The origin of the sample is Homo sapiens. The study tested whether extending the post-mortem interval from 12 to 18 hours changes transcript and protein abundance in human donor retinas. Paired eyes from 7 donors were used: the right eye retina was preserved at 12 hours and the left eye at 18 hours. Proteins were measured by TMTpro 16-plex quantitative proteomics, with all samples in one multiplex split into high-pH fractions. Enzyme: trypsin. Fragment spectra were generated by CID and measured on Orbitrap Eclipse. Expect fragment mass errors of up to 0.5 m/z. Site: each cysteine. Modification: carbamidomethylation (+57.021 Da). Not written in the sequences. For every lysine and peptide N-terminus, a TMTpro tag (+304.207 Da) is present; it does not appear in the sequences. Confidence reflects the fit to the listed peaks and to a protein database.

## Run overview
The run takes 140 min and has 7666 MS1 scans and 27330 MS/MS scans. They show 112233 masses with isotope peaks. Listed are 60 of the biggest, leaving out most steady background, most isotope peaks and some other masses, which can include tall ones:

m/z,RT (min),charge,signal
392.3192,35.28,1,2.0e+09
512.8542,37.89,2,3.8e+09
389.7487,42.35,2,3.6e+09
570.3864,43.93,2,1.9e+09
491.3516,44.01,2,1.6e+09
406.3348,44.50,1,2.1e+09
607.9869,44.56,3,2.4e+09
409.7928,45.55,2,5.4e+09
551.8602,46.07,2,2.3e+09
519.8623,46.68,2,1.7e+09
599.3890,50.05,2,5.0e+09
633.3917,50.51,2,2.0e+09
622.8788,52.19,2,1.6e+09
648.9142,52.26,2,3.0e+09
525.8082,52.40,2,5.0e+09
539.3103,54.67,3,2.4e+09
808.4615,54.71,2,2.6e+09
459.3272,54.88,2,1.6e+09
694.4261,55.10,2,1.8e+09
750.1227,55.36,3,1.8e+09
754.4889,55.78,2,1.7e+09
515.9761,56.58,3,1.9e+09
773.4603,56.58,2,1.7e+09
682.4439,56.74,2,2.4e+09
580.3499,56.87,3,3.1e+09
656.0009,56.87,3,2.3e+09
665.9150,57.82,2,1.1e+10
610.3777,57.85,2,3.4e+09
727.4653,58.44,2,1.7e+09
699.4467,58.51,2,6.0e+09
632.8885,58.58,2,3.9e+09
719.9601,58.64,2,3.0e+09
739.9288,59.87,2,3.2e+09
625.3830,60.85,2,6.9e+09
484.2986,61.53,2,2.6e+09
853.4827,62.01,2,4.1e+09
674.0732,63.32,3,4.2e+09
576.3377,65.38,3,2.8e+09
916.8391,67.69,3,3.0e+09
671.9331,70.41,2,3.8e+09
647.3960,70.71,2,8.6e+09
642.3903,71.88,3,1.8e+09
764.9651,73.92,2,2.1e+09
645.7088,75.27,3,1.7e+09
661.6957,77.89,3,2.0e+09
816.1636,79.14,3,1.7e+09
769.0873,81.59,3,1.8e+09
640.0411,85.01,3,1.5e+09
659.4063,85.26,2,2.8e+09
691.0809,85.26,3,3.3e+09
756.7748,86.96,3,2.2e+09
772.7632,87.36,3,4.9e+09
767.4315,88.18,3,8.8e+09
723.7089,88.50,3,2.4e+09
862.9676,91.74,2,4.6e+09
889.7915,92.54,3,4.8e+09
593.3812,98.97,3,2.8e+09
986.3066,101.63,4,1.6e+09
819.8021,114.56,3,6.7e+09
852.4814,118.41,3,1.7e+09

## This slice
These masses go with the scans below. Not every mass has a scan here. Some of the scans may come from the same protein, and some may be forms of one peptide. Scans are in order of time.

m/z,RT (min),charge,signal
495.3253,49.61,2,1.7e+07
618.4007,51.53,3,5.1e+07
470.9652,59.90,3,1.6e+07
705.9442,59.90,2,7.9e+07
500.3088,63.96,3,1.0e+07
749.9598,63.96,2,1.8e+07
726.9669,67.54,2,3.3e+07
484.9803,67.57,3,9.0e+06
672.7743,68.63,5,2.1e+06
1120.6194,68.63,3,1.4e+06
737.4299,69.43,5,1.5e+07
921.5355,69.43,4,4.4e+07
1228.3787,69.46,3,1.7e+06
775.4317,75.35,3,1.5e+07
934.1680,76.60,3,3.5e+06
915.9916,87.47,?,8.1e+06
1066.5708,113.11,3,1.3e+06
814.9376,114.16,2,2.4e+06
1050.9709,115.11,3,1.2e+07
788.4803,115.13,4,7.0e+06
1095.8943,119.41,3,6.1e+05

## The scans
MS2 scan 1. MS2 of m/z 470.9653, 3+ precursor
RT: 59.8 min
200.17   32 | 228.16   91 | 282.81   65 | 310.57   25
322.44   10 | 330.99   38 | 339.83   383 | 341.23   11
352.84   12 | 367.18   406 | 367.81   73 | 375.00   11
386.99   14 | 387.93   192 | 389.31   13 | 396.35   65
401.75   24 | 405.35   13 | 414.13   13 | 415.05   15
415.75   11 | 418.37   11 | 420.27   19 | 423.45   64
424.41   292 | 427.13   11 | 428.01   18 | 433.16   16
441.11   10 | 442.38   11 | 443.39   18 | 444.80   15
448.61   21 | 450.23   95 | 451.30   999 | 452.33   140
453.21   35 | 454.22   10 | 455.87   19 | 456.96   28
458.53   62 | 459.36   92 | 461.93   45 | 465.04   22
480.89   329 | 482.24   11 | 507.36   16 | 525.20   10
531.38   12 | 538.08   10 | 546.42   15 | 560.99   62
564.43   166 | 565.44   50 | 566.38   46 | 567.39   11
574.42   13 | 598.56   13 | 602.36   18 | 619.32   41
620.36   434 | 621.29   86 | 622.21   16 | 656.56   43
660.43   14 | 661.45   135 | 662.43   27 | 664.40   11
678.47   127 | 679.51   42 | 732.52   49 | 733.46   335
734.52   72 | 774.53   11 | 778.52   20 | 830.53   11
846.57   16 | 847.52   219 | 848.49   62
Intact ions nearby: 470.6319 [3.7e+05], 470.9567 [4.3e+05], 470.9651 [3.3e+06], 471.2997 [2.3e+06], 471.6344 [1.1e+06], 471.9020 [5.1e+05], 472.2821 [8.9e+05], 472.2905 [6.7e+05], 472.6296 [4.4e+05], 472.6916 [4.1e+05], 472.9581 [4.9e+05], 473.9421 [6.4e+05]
Candidate: DSLINLK - almost certain
Protein: CDGSH iron-sulfur domain-containing protein 2 (CISD2, Q8N5K1)
Peak annotations:
451.30,y1
564.43,y2
282.81,y2^2
678.47,y3
339.83,y3^2
396.35,y4^2
620.36,b3
733.46,b4
367.18,b4^2
847.52,b5
424.41,b5^2
480.89,b6^2
661.45,y3-17
387.93,y4-17^2
452.33,y1 isotope
565.44,y2 isotope
621.29,b3 isotope
662.43,y3-17 isotope
679.51,y3 isotope
734.52,b4 isotope
848.49,b5 isotope

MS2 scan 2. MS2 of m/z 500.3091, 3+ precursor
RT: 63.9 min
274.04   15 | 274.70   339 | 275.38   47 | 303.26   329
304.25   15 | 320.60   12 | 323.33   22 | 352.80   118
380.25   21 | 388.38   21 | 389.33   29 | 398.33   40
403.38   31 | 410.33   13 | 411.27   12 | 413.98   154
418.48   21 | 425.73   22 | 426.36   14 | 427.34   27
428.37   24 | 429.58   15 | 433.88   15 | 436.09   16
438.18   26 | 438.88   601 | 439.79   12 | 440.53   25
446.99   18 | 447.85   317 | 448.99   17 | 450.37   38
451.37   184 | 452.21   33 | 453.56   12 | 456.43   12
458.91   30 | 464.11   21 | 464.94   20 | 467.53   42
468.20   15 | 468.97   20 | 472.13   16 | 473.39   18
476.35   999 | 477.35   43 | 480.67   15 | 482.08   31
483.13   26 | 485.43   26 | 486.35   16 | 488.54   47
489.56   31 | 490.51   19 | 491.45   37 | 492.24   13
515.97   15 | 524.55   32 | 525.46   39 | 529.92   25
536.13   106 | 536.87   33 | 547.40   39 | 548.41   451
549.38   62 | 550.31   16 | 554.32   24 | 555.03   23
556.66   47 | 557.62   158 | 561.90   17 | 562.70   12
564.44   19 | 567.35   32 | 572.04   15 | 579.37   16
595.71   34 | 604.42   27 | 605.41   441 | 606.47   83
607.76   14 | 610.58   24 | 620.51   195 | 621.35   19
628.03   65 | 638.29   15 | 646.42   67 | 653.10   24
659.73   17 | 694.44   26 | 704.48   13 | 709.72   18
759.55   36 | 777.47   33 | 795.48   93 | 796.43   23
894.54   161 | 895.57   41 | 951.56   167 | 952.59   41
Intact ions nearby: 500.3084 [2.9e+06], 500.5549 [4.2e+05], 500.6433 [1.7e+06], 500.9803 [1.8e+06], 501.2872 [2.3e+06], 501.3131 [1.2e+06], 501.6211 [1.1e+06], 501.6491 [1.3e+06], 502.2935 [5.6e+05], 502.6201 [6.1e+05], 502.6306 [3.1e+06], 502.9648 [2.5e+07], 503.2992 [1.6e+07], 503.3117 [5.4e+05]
Candidate: FEITVGPK - almost certain
Protein: AP-3 complex subunit mu-2 (AP3M2, P53677)
Peak annotations:
451.37,y1
548.41,y2
274.70,y2^2
605.41,y3
303.26,y3^2
352.80,y4^2
403.38,y5^2
694.44,b3
795.48,b4
894.54,b5
447.85,b5^2
951.56,b6
476.35,b6^2
777.47,b4-18
438.88,b5-18^2
549.38,y2 isotope
606.47,y3 isotope
796.43,b4 isotope
895.57,b5 isotope
952.59,b6 isotope

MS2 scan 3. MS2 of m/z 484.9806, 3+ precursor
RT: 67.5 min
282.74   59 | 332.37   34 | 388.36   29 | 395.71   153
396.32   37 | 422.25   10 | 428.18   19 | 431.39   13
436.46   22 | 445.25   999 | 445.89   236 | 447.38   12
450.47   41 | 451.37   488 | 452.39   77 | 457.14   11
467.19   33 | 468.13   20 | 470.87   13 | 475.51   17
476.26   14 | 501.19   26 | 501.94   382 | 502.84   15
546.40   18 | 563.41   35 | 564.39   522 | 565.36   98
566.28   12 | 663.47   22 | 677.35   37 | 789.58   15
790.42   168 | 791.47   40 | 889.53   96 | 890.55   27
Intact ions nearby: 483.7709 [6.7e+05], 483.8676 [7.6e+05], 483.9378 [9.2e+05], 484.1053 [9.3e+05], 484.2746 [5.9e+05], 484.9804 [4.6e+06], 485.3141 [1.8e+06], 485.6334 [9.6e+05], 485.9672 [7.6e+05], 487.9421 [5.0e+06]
Candidate: GISDLVLK - almost certain
Protein: ATP-binding cassette sub-family D member 3 (ABCD3, P28288)
Peak annotations:
451.37,y1
564.39,y2
282.74,y2^2
663.47,y3
332.37,y3^2
677.35,b4
790.42,b5
395.71,b5^2
889.53,b6
445.25,b6^2
501.94,b7^2
436.46,b6-18^2
452.39,y1 isotope
565.36,y2 isotope
791.47,b5 isotope
890.55,b6 isotope

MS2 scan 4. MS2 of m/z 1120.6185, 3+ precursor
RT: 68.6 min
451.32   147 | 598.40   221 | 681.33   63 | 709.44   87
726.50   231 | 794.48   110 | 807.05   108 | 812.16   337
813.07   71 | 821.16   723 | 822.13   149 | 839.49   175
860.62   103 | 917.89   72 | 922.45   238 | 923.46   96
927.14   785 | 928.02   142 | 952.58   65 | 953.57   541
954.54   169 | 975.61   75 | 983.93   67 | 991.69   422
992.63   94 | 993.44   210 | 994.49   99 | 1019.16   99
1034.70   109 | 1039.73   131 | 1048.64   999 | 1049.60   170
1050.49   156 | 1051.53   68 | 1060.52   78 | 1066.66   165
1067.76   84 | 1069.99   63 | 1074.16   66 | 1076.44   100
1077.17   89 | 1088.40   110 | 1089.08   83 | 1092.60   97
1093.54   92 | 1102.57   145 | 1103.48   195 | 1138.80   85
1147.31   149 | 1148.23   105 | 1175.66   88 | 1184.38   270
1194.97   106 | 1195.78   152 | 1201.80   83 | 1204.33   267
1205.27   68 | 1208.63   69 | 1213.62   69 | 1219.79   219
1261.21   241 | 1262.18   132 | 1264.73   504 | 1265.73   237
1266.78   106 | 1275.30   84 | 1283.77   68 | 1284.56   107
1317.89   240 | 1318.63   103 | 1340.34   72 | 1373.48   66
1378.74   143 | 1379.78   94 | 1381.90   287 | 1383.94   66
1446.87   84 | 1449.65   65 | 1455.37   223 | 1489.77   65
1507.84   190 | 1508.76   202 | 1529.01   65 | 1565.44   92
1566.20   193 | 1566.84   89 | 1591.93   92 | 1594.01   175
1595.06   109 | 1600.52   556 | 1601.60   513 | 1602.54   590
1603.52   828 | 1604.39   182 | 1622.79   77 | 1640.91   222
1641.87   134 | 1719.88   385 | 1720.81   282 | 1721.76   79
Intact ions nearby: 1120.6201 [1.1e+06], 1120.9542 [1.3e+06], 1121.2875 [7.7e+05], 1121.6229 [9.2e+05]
Candidate: GTMSLQAGASKPDENPTINLQFK - almost certain
Protein: AP-3 complex subunit mu-2 (AP3M2, P53677)
Peak annotations:
451.32,y1
598.40,y2
726.50,y3
839.49,y4
953.57,y5
1066.66,y6
1264.73,y8
1378.74,y9
1507.84,y10
1622.79,y11
812.16,y11^2
1719.88,y12
1184.38,y16^2
1219.79,y17^2
1283.77,y18^2
1340.34,y19^2
1383.94,y20^2
681.33,b4
794.48,b5
922.45,b6
993.44,b7
1208.63,b10
1640.91,b11
821.16,b11^2
927.14,b13^2
991.69,b14^2
1204.33,b18^2
1261.21,b19^2
1317.89,b20^2
1381.90,b21^2
1455.37,b22^2
709.44,y3-17
1489.77,y10-18
975.61,b7-18
1039.73,b15-18^2
1138.80,b17-18^2
860.62,y12^2 or b12-18^2
1048.64,b15^2 or y6-18
923.46,b6 isotope
954.54,y5 isotope
994.49,b7 isotope
1067.76,y6 isotope
1265.73,y8 isotope
1379.78,y9 isotope
1508.76,y10 isotope
1641.87,b11 isotope
1720.81,y12 isotope

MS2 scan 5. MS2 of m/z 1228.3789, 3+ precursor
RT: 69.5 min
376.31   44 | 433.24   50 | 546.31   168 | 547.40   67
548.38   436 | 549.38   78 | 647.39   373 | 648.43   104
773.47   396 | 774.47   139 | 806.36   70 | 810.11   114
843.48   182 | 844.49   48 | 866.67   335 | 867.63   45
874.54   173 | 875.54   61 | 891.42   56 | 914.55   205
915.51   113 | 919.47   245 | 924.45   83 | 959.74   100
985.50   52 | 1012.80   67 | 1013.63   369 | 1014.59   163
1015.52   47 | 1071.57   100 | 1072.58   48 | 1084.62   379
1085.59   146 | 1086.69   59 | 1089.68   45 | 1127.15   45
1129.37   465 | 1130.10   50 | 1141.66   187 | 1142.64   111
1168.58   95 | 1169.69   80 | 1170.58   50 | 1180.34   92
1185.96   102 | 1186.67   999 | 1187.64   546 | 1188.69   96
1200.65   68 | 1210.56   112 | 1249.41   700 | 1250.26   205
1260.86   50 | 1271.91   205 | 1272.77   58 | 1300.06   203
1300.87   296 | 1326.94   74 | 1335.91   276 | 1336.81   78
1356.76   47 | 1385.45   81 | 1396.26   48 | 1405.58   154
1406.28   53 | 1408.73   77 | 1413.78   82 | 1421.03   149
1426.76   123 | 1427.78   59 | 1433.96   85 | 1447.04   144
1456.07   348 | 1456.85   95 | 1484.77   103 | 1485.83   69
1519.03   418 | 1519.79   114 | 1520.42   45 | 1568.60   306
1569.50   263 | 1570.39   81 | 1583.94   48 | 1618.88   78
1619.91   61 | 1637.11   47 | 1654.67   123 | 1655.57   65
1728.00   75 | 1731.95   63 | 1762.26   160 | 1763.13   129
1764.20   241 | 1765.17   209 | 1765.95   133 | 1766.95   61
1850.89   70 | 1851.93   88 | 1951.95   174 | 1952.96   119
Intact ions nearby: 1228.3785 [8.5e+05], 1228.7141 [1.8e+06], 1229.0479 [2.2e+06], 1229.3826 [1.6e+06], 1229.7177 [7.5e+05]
Candidate: AGITPVAVAGPSTPLEADLKPSQTPQPK - almost certain
Protein: Receptor expression-enhancing protein 6 (REEP6, Q96HR9)
Peak annotations:
548.38,y2
773.47,y4
874.54,y5
1089.68,y7
1186.67,y8
1731.95,y10
866.67,y10^2
959.74,y12^2
1129.37,y15^2
1271.91,y18^2
1300.06,y19^2
1335.91,y20^2
1385.45,y21^2
1421.03,y22^2
1519.03,y24^2
1654.67,y27^2
376.31,b1
433.24,b2
546.31,b3
647.39,b4
843.48,b6
914.55,b7
1013.63,b8
1084.62,b9
1141.66,b10
1426.76,b13
919.47,b17^2
1951.95,b18
1249.41,b20^2
1405.58,b23^2
1456.07,b24^2
1568.60,b26^2
1168.58,y8-18
1408.73,b13-18
1396.26,b23-18^2
1447.04,b24-18^2
1071.57,y7-18 or y14-18^2
547.40,b3 isotope
549.38,y2 isotope
648.43,b4 isotope
774.47,y4 isotope
844.49,b6 isotope
875.54,y5 isotope
915.51,b7 isotope
1014.59,b8 isotope
1085.59,b9 isotope
1142.64,b10 isotope
1187.64,y8 isotope
1427.78,b13 isotope
1952.96,b18 isotope

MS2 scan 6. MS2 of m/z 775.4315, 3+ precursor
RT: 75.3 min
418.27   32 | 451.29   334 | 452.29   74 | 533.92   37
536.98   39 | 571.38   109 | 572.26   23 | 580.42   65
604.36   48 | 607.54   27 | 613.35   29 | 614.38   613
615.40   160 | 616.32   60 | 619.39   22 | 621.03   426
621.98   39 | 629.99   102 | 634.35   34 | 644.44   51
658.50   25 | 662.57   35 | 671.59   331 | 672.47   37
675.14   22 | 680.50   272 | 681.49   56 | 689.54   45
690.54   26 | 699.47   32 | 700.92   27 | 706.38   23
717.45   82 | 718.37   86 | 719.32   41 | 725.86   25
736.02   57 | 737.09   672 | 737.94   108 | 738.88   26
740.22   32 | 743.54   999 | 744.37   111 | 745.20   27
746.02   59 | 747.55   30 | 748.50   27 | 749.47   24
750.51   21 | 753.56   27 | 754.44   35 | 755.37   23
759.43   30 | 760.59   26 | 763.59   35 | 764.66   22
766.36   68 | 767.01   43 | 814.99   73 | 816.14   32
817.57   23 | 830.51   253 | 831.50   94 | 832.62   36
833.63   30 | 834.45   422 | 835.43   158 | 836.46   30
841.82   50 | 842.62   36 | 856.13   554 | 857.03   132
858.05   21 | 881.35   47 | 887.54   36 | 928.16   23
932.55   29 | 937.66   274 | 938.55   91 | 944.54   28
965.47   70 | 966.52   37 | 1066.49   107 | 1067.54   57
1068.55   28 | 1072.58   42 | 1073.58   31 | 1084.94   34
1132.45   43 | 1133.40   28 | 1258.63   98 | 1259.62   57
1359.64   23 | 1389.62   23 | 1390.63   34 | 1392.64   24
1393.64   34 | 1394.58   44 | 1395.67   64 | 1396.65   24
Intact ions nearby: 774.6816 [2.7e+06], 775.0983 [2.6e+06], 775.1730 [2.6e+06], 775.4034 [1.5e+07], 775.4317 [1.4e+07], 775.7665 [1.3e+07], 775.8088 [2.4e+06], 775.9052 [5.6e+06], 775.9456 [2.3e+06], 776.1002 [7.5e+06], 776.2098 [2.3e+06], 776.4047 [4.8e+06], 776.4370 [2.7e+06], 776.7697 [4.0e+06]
Candidate: GEILIGGQSVTMGYYK - almost certain
Protein: Fatty acid CoA ligase Acsl3 (ACSL3, O95573)
Peak annotations:
451.29,y1
614.38,y2
834.45,y4
965.47,y5
1066.49,y6
604.36,b3
717.45,b4
830.51,b5
887.54,b6
944.54,b7
1072.58,b8
1258.63,b10
629.99,b10^2
680.50,b11^2
856.13,b14^2
937.66,b15^2
759.43,y3-18
571.38,b9-18^2
621.03,b10-18^2
671.59,b11-18^2
737.09,b12-18^2
452.29,y1 isotope
615.40,y2 isotope
831.50,b5 isotope
835.43,y4 isotope
966.52,y5 isotope
1067.54,y6 isotope
1073.58,b8 isotope
1259.62,b10 isotope

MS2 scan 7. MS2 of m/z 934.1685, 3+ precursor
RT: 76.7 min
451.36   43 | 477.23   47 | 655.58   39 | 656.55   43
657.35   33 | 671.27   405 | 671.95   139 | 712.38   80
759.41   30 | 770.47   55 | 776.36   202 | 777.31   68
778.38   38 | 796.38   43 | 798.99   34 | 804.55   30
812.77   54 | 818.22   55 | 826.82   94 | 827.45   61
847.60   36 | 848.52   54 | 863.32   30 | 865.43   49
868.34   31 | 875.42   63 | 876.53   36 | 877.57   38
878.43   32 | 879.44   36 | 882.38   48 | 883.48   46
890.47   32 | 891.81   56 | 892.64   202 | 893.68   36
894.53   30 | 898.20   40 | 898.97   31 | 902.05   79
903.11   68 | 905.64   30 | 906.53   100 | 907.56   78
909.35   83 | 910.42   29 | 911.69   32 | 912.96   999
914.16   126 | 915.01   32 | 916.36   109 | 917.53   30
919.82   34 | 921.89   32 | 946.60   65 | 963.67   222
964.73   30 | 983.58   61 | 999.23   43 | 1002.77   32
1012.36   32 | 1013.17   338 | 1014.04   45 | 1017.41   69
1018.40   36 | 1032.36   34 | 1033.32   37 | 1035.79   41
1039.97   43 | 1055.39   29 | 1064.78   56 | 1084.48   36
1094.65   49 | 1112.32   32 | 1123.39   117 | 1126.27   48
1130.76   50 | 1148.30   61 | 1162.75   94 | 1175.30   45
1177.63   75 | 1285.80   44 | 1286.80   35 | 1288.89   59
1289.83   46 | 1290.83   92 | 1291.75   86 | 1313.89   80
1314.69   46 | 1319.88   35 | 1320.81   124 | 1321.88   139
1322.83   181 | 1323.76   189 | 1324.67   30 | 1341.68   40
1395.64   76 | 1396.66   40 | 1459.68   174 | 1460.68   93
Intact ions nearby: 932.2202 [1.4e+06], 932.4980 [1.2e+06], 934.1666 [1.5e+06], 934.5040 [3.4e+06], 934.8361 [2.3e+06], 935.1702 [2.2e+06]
Candidate: GDTSMLKPTLMAAVPEIM(+15.99)DR - almost certain
Protein: Fatty acid CoA ligase Acsl3 (ACSL3, O95573)
Peak annotations:
776.36,y6
875.42,y7
1017.41,y9
1459.68,y13
1162.75,y18^2
477.23,b2
796.38,b5
909.35,b6
1341.68,b7
671.27,b7^2
826.82,b10^2
892.64,b11^2
963.67,b13^2
1013.17,b14^2
1313.89,b19^2
1323.76,b7-18
777.31,y6 isotope
876.53,y7 isotope
910.42,b6 isotope
1018.40,y9 isotope
1460.68,y13 isotope

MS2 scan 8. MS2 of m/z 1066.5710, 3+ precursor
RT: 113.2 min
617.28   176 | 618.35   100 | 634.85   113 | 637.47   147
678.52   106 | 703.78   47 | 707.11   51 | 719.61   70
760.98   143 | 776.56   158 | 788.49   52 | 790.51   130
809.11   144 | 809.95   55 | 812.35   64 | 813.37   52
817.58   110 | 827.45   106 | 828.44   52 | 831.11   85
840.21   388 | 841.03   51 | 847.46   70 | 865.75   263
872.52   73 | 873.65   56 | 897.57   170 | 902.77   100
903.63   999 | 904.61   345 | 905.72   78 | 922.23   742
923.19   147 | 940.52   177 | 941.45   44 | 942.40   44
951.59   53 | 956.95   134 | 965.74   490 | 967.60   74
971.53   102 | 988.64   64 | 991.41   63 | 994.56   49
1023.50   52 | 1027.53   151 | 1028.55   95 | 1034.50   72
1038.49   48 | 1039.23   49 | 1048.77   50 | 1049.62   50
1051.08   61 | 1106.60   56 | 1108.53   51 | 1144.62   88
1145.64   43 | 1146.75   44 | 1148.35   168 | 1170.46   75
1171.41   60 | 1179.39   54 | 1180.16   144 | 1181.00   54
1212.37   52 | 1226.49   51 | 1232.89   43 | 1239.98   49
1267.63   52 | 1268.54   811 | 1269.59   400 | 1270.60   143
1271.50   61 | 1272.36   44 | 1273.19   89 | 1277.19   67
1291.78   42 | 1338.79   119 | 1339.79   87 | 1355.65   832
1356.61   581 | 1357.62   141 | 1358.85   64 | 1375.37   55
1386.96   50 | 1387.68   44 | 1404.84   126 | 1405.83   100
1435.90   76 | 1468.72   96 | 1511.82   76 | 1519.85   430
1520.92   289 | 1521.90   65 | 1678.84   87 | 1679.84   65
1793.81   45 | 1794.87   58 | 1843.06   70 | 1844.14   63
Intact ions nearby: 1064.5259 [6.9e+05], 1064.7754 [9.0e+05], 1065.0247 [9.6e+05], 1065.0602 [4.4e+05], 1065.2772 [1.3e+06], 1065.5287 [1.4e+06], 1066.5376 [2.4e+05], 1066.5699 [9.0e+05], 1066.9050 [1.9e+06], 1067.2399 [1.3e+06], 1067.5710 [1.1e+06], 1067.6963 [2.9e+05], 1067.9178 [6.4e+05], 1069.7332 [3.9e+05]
Candidate: TIVTALPGSFLDPLLSPSLM(+15.99)EDYELR - almost certain
Protein: Protein EFR3 homolog A (EFR3A, Q14156)
Peak annotations:
971.53,y7
1268.54,y10
634.85,y10^2
1355.65,y11
678.52,y11^2
1468.72,y12
1678.84,y14
840.21,y14^2
1793.81,y15
897.57,y15^2
1027.53,y17^2
1148.35,y20^2
719.61,b4
790.51,b5
903.63,b6
1144.62,b9
1291.78,b10
1404.84,b11
1519.85,b12
809.11,b13^2
865.75,b14^2
1843.06,b15
922.23,b15^2
965.74,b16^2
831.11,y14-18^2
904.61,b6 isotope
1145.64,b9 isotope
1269.59,y10 isotope
1356.61,y11 isotope
1405.83,b11 isotope
1520.92,b12 isotope
1679.84,y14 isotope
1794.87,y15 isotope
1844.14,b15 isotope

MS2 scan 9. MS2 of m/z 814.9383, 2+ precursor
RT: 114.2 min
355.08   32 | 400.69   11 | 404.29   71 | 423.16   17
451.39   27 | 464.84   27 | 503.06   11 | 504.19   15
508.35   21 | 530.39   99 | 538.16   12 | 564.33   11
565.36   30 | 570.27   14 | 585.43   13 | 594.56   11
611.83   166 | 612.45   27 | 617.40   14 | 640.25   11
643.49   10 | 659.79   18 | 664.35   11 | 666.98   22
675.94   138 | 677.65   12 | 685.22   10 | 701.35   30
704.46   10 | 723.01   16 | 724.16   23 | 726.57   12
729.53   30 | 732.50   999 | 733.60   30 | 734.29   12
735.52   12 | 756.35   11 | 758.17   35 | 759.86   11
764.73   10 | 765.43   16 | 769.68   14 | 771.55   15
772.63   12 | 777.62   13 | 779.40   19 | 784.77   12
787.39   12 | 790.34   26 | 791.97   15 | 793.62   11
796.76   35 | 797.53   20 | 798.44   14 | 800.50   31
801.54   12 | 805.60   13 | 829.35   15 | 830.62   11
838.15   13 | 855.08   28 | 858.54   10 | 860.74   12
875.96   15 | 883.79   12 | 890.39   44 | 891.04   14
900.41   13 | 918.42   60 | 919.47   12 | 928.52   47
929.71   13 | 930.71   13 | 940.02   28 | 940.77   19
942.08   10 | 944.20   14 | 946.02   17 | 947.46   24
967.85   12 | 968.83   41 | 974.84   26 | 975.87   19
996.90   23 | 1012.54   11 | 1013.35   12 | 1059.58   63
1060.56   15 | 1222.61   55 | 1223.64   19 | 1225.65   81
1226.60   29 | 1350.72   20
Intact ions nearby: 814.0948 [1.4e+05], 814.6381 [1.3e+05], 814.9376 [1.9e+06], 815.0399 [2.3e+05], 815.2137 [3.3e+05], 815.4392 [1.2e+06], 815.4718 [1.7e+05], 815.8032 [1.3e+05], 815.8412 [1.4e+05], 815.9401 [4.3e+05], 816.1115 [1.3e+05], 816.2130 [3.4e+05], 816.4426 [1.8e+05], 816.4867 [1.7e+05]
Candidate: VPDLAQMYQLF - highly likely
Protein: Cullin-4A (CUL4A, Q13619)
Peak annotations:
701.35,y5
1225.65,y10
404.29,b1
729.53,b4
800.50,b5
928.52,b6
1059.58,b7
1222.61,b8
1350.72,b9
801.54,b5 isotope
929.71,b6 isotope
1060.56,b7 isotope
1223.64,b8 isotope
1226.60,y10 isotope

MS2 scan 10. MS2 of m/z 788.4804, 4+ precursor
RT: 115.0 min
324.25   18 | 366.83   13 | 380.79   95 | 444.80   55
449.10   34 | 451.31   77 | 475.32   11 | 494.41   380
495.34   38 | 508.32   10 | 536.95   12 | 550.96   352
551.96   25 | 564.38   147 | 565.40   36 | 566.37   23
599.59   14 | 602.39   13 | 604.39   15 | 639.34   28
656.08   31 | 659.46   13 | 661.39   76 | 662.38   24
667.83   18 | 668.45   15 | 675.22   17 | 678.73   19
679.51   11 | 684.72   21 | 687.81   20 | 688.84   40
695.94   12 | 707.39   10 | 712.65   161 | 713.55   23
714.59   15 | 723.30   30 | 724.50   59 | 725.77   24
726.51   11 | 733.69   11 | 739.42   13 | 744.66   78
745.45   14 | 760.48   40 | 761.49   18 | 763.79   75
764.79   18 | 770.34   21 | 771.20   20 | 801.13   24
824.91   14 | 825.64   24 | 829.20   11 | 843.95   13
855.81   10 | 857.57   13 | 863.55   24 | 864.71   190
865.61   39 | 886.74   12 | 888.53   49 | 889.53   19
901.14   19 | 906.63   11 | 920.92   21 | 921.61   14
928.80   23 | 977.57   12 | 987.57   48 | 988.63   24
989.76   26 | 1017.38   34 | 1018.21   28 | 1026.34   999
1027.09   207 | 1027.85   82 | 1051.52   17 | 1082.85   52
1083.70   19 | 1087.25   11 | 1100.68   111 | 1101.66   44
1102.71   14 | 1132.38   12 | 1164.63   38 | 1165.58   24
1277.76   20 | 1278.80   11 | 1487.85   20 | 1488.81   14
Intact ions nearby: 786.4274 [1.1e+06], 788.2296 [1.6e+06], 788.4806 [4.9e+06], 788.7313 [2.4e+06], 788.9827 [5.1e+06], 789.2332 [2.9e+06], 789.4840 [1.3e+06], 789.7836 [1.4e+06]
Candidate: GIEGVQVIPLIPGAGEIIIADNIIK - almost certain
Protein: ATP-binding cassette sub-family D member 3 (ABCD3, P28288)
Peak annotations:
451.31,y1
564.38,y2
864.71,y14^2
1026.34,y17^2
1082.85,y18^2
661.39,b4
760.48,b5
380.79,b5^2
987.57,b7
494.41,b7^2
1100.68,b8
550.96,b8^2
712.65,b11^2
565.40,y2 isotope
662.38,b4 isotope
761.49,b5 isotope
988.63,b7 isotope
1101.66,b8 isotope

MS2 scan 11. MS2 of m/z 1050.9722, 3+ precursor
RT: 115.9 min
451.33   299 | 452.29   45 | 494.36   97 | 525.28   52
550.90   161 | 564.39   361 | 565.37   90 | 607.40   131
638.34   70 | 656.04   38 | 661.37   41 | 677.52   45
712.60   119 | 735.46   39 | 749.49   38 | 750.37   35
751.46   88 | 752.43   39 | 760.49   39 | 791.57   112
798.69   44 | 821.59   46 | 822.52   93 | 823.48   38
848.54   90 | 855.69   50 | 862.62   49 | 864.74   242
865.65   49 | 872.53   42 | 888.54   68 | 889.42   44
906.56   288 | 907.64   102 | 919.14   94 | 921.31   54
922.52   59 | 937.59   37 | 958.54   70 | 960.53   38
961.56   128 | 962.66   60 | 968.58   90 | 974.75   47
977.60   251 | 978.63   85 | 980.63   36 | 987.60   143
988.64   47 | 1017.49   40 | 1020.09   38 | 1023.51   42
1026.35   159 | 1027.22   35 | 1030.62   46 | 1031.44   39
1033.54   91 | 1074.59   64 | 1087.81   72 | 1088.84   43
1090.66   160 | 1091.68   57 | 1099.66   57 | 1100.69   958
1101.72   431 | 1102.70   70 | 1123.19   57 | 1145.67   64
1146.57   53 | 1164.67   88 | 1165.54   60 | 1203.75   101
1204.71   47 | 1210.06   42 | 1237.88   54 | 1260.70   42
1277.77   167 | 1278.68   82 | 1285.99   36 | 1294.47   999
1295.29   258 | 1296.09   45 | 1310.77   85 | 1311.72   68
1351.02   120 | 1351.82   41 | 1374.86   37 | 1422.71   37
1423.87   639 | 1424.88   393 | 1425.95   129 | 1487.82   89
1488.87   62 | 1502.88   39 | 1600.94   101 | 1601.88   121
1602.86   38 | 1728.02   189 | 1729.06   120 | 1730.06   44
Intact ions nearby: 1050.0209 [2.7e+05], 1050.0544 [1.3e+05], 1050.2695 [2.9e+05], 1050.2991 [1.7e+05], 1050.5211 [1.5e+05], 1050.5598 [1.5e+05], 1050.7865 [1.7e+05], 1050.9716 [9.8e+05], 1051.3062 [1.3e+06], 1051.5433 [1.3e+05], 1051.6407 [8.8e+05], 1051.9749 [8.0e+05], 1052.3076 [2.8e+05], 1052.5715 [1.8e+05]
Same neutral mass as scan 10, in a different charge state. Recurring here: that scan's b7^2, b8, b8^2, b11^2, y1, y2, y14^2 and y17^2.
Candidate: GIEGVQVIPLIPGAGEIIIADNIIK - almost certain
Protein: ATP-binding cassette sub-family D member 3 (ABCD3, P28288)
Peak annotations:
451.33,y1
564.39,y2
677.52,y3
791.57,y4
906.56,y5
977.60,y6
1090.66,y7
1203.75,y8
1502.88,y11
1728.02,y14
864.74,y14^2
1026.35,y17^2
661.37,b4
760.49,b5
987.60,b7
494.36,b7^2
1100.69,b8
550.90,b8^2
1310.77,b10
1423.87,b11
712.60,b11^2
974.75,b17^2
1087.81,b19^2
1294.47,b23^2
1351.02,b24^2
960.53,y6-17
968.58,y16-18^2
452.29,y1 isotope
565.37,y2 isotope
907.64,y5 isotope
978.63,y6 isotope
988.64,b7 isotope
1091.68,y7 isotope
1101.72,b8 isotope
1204.71,y8 isotope
1311.72,b10 isotope
1424.88,b11 isotope
1729.06,y14 isotope

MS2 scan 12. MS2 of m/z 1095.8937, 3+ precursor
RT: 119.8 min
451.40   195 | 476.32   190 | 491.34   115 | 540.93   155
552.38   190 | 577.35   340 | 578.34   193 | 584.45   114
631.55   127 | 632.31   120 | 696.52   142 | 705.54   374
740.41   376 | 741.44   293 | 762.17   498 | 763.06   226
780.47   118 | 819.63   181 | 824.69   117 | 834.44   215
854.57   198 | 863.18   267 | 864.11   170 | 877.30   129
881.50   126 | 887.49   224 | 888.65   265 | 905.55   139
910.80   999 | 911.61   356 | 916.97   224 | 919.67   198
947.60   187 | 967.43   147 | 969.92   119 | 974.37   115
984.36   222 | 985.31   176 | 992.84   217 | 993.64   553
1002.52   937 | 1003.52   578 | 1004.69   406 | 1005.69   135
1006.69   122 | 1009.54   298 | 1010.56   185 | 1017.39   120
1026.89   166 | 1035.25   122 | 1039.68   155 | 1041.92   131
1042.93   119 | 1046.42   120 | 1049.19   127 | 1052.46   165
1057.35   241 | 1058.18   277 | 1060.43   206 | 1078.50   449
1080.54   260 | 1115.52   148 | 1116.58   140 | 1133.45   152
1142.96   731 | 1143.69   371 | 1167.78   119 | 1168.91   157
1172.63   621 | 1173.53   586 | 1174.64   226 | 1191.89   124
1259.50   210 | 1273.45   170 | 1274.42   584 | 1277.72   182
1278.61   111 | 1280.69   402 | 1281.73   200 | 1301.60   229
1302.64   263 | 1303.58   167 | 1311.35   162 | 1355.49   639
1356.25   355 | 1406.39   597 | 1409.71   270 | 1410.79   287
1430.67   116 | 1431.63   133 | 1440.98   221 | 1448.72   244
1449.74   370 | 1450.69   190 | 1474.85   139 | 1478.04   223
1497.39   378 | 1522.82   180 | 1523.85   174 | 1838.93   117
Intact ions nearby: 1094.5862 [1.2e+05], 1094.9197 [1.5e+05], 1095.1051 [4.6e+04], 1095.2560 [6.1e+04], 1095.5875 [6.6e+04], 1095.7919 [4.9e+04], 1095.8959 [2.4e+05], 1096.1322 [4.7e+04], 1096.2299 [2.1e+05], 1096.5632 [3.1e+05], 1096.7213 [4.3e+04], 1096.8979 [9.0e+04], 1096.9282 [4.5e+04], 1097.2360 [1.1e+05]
Candidate: TLSSSTQASLEIDSLFEGIDFYTSITR - almost certain
Protein: Heat shock 70 kDa protein 1A (HSPA1A, P0DMV8)
Peak annotations:
476.32,y4
577.35,y5
740.41,y6
887.49,y7
1002.52,y8
1115.52,y9
1172.63,y10
1301.60,y11
1448.72,y12
1440.98,y26^2
780.47,b5
881.50,b6
1009.54,b7
1080.54,b8
1280.69,b10
1409.71,b11
1522.82,b12
819.63,b13^2
863.18,b14^2
919.67,b15^2
1142.96,b19^2
1355.49,b22^2
1430.67,y12-18
910.80,b15-18^2
491.34,a2
1010.56,b7 isotope
1281.73,b10 isotope
1410.79,b11 isotope
1523.85,b12 isotope

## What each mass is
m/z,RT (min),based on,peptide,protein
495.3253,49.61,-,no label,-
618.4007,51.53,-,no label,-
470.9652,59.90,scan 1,DSLINLK,CISD2
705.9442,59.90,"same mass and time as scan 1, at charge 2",DSLINLK,CISD2
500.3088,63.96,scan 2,FEITVGPK,AP3M2
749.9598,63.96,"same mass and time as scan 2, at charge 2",FEITVGPK,AP3M2
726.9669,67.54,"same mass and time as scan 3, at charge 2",GISDLVLK,ABCD3
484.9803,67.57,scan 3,GISDLVLK,ABCD3
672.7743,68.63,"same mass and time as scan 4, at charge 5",GTMSLQAGASKPDENPTINLQFK,AP3M2
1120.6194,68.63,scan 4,GTMSLQAGASKPDENPTINLQFK,AP3M2
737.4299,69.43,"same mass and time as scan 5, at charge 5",AGITPVAVAGPSTPLEADLKPSQTPQPK,REEP6
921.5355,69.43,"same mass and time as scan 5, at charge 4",AGITPVAVAGPSTPLEADLKPSQTPQPK,REEP6
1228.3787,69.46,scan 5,AGITPVAVAGPSTPLEADLKPSQTPQPK,REEP6
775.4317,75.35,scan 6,GEILIGGQSVTMGYYK,ACSL3
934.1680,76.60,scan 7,GDTSMLKPTLMAAVPEIM(+15.99)DR,ACSL3
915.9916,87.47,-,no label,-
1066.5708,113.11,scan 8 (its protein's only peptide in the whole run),TIVTALPGSFLDPLLSPSLM(+15.99)EDYELR,EFR3A (rests on one peptide)
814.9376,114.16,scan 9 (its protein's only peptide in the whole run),VPDLAQMYQLF,CUL4A (rests on one peptide)
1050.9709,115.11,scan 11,GIEGVQVIPLIPGAGEIIIADNIIK,ABCD3
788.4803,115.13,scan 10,GIEGVQVIPLIPGAGEIIIADNIIK,ABCD3
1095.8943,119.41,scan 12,TLSSSTQASLEIDSLFEGIDFYTSITR,HSPA1A

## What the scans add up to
- Scans 2 and 4: 2 peptides of AP-3 complex subunit mu-2 (AP3M2, P53677). These scans cover residues 291-298 and 356-378 of its 418 residues.
- Scans 3, 10 and 11: 2 peptides of ATP-binding cassette sub-family D member 3 (ABCD3, P28288). These scans cover residues 417-441 and 536-543 of its 659 residues.
- Scans 6 and 7: 2 peptides of Fatty acid CoA ligase Acsl3 (ACSL3, O95573). These scans cover residues 370-389 and 526-541 of its 720 residues.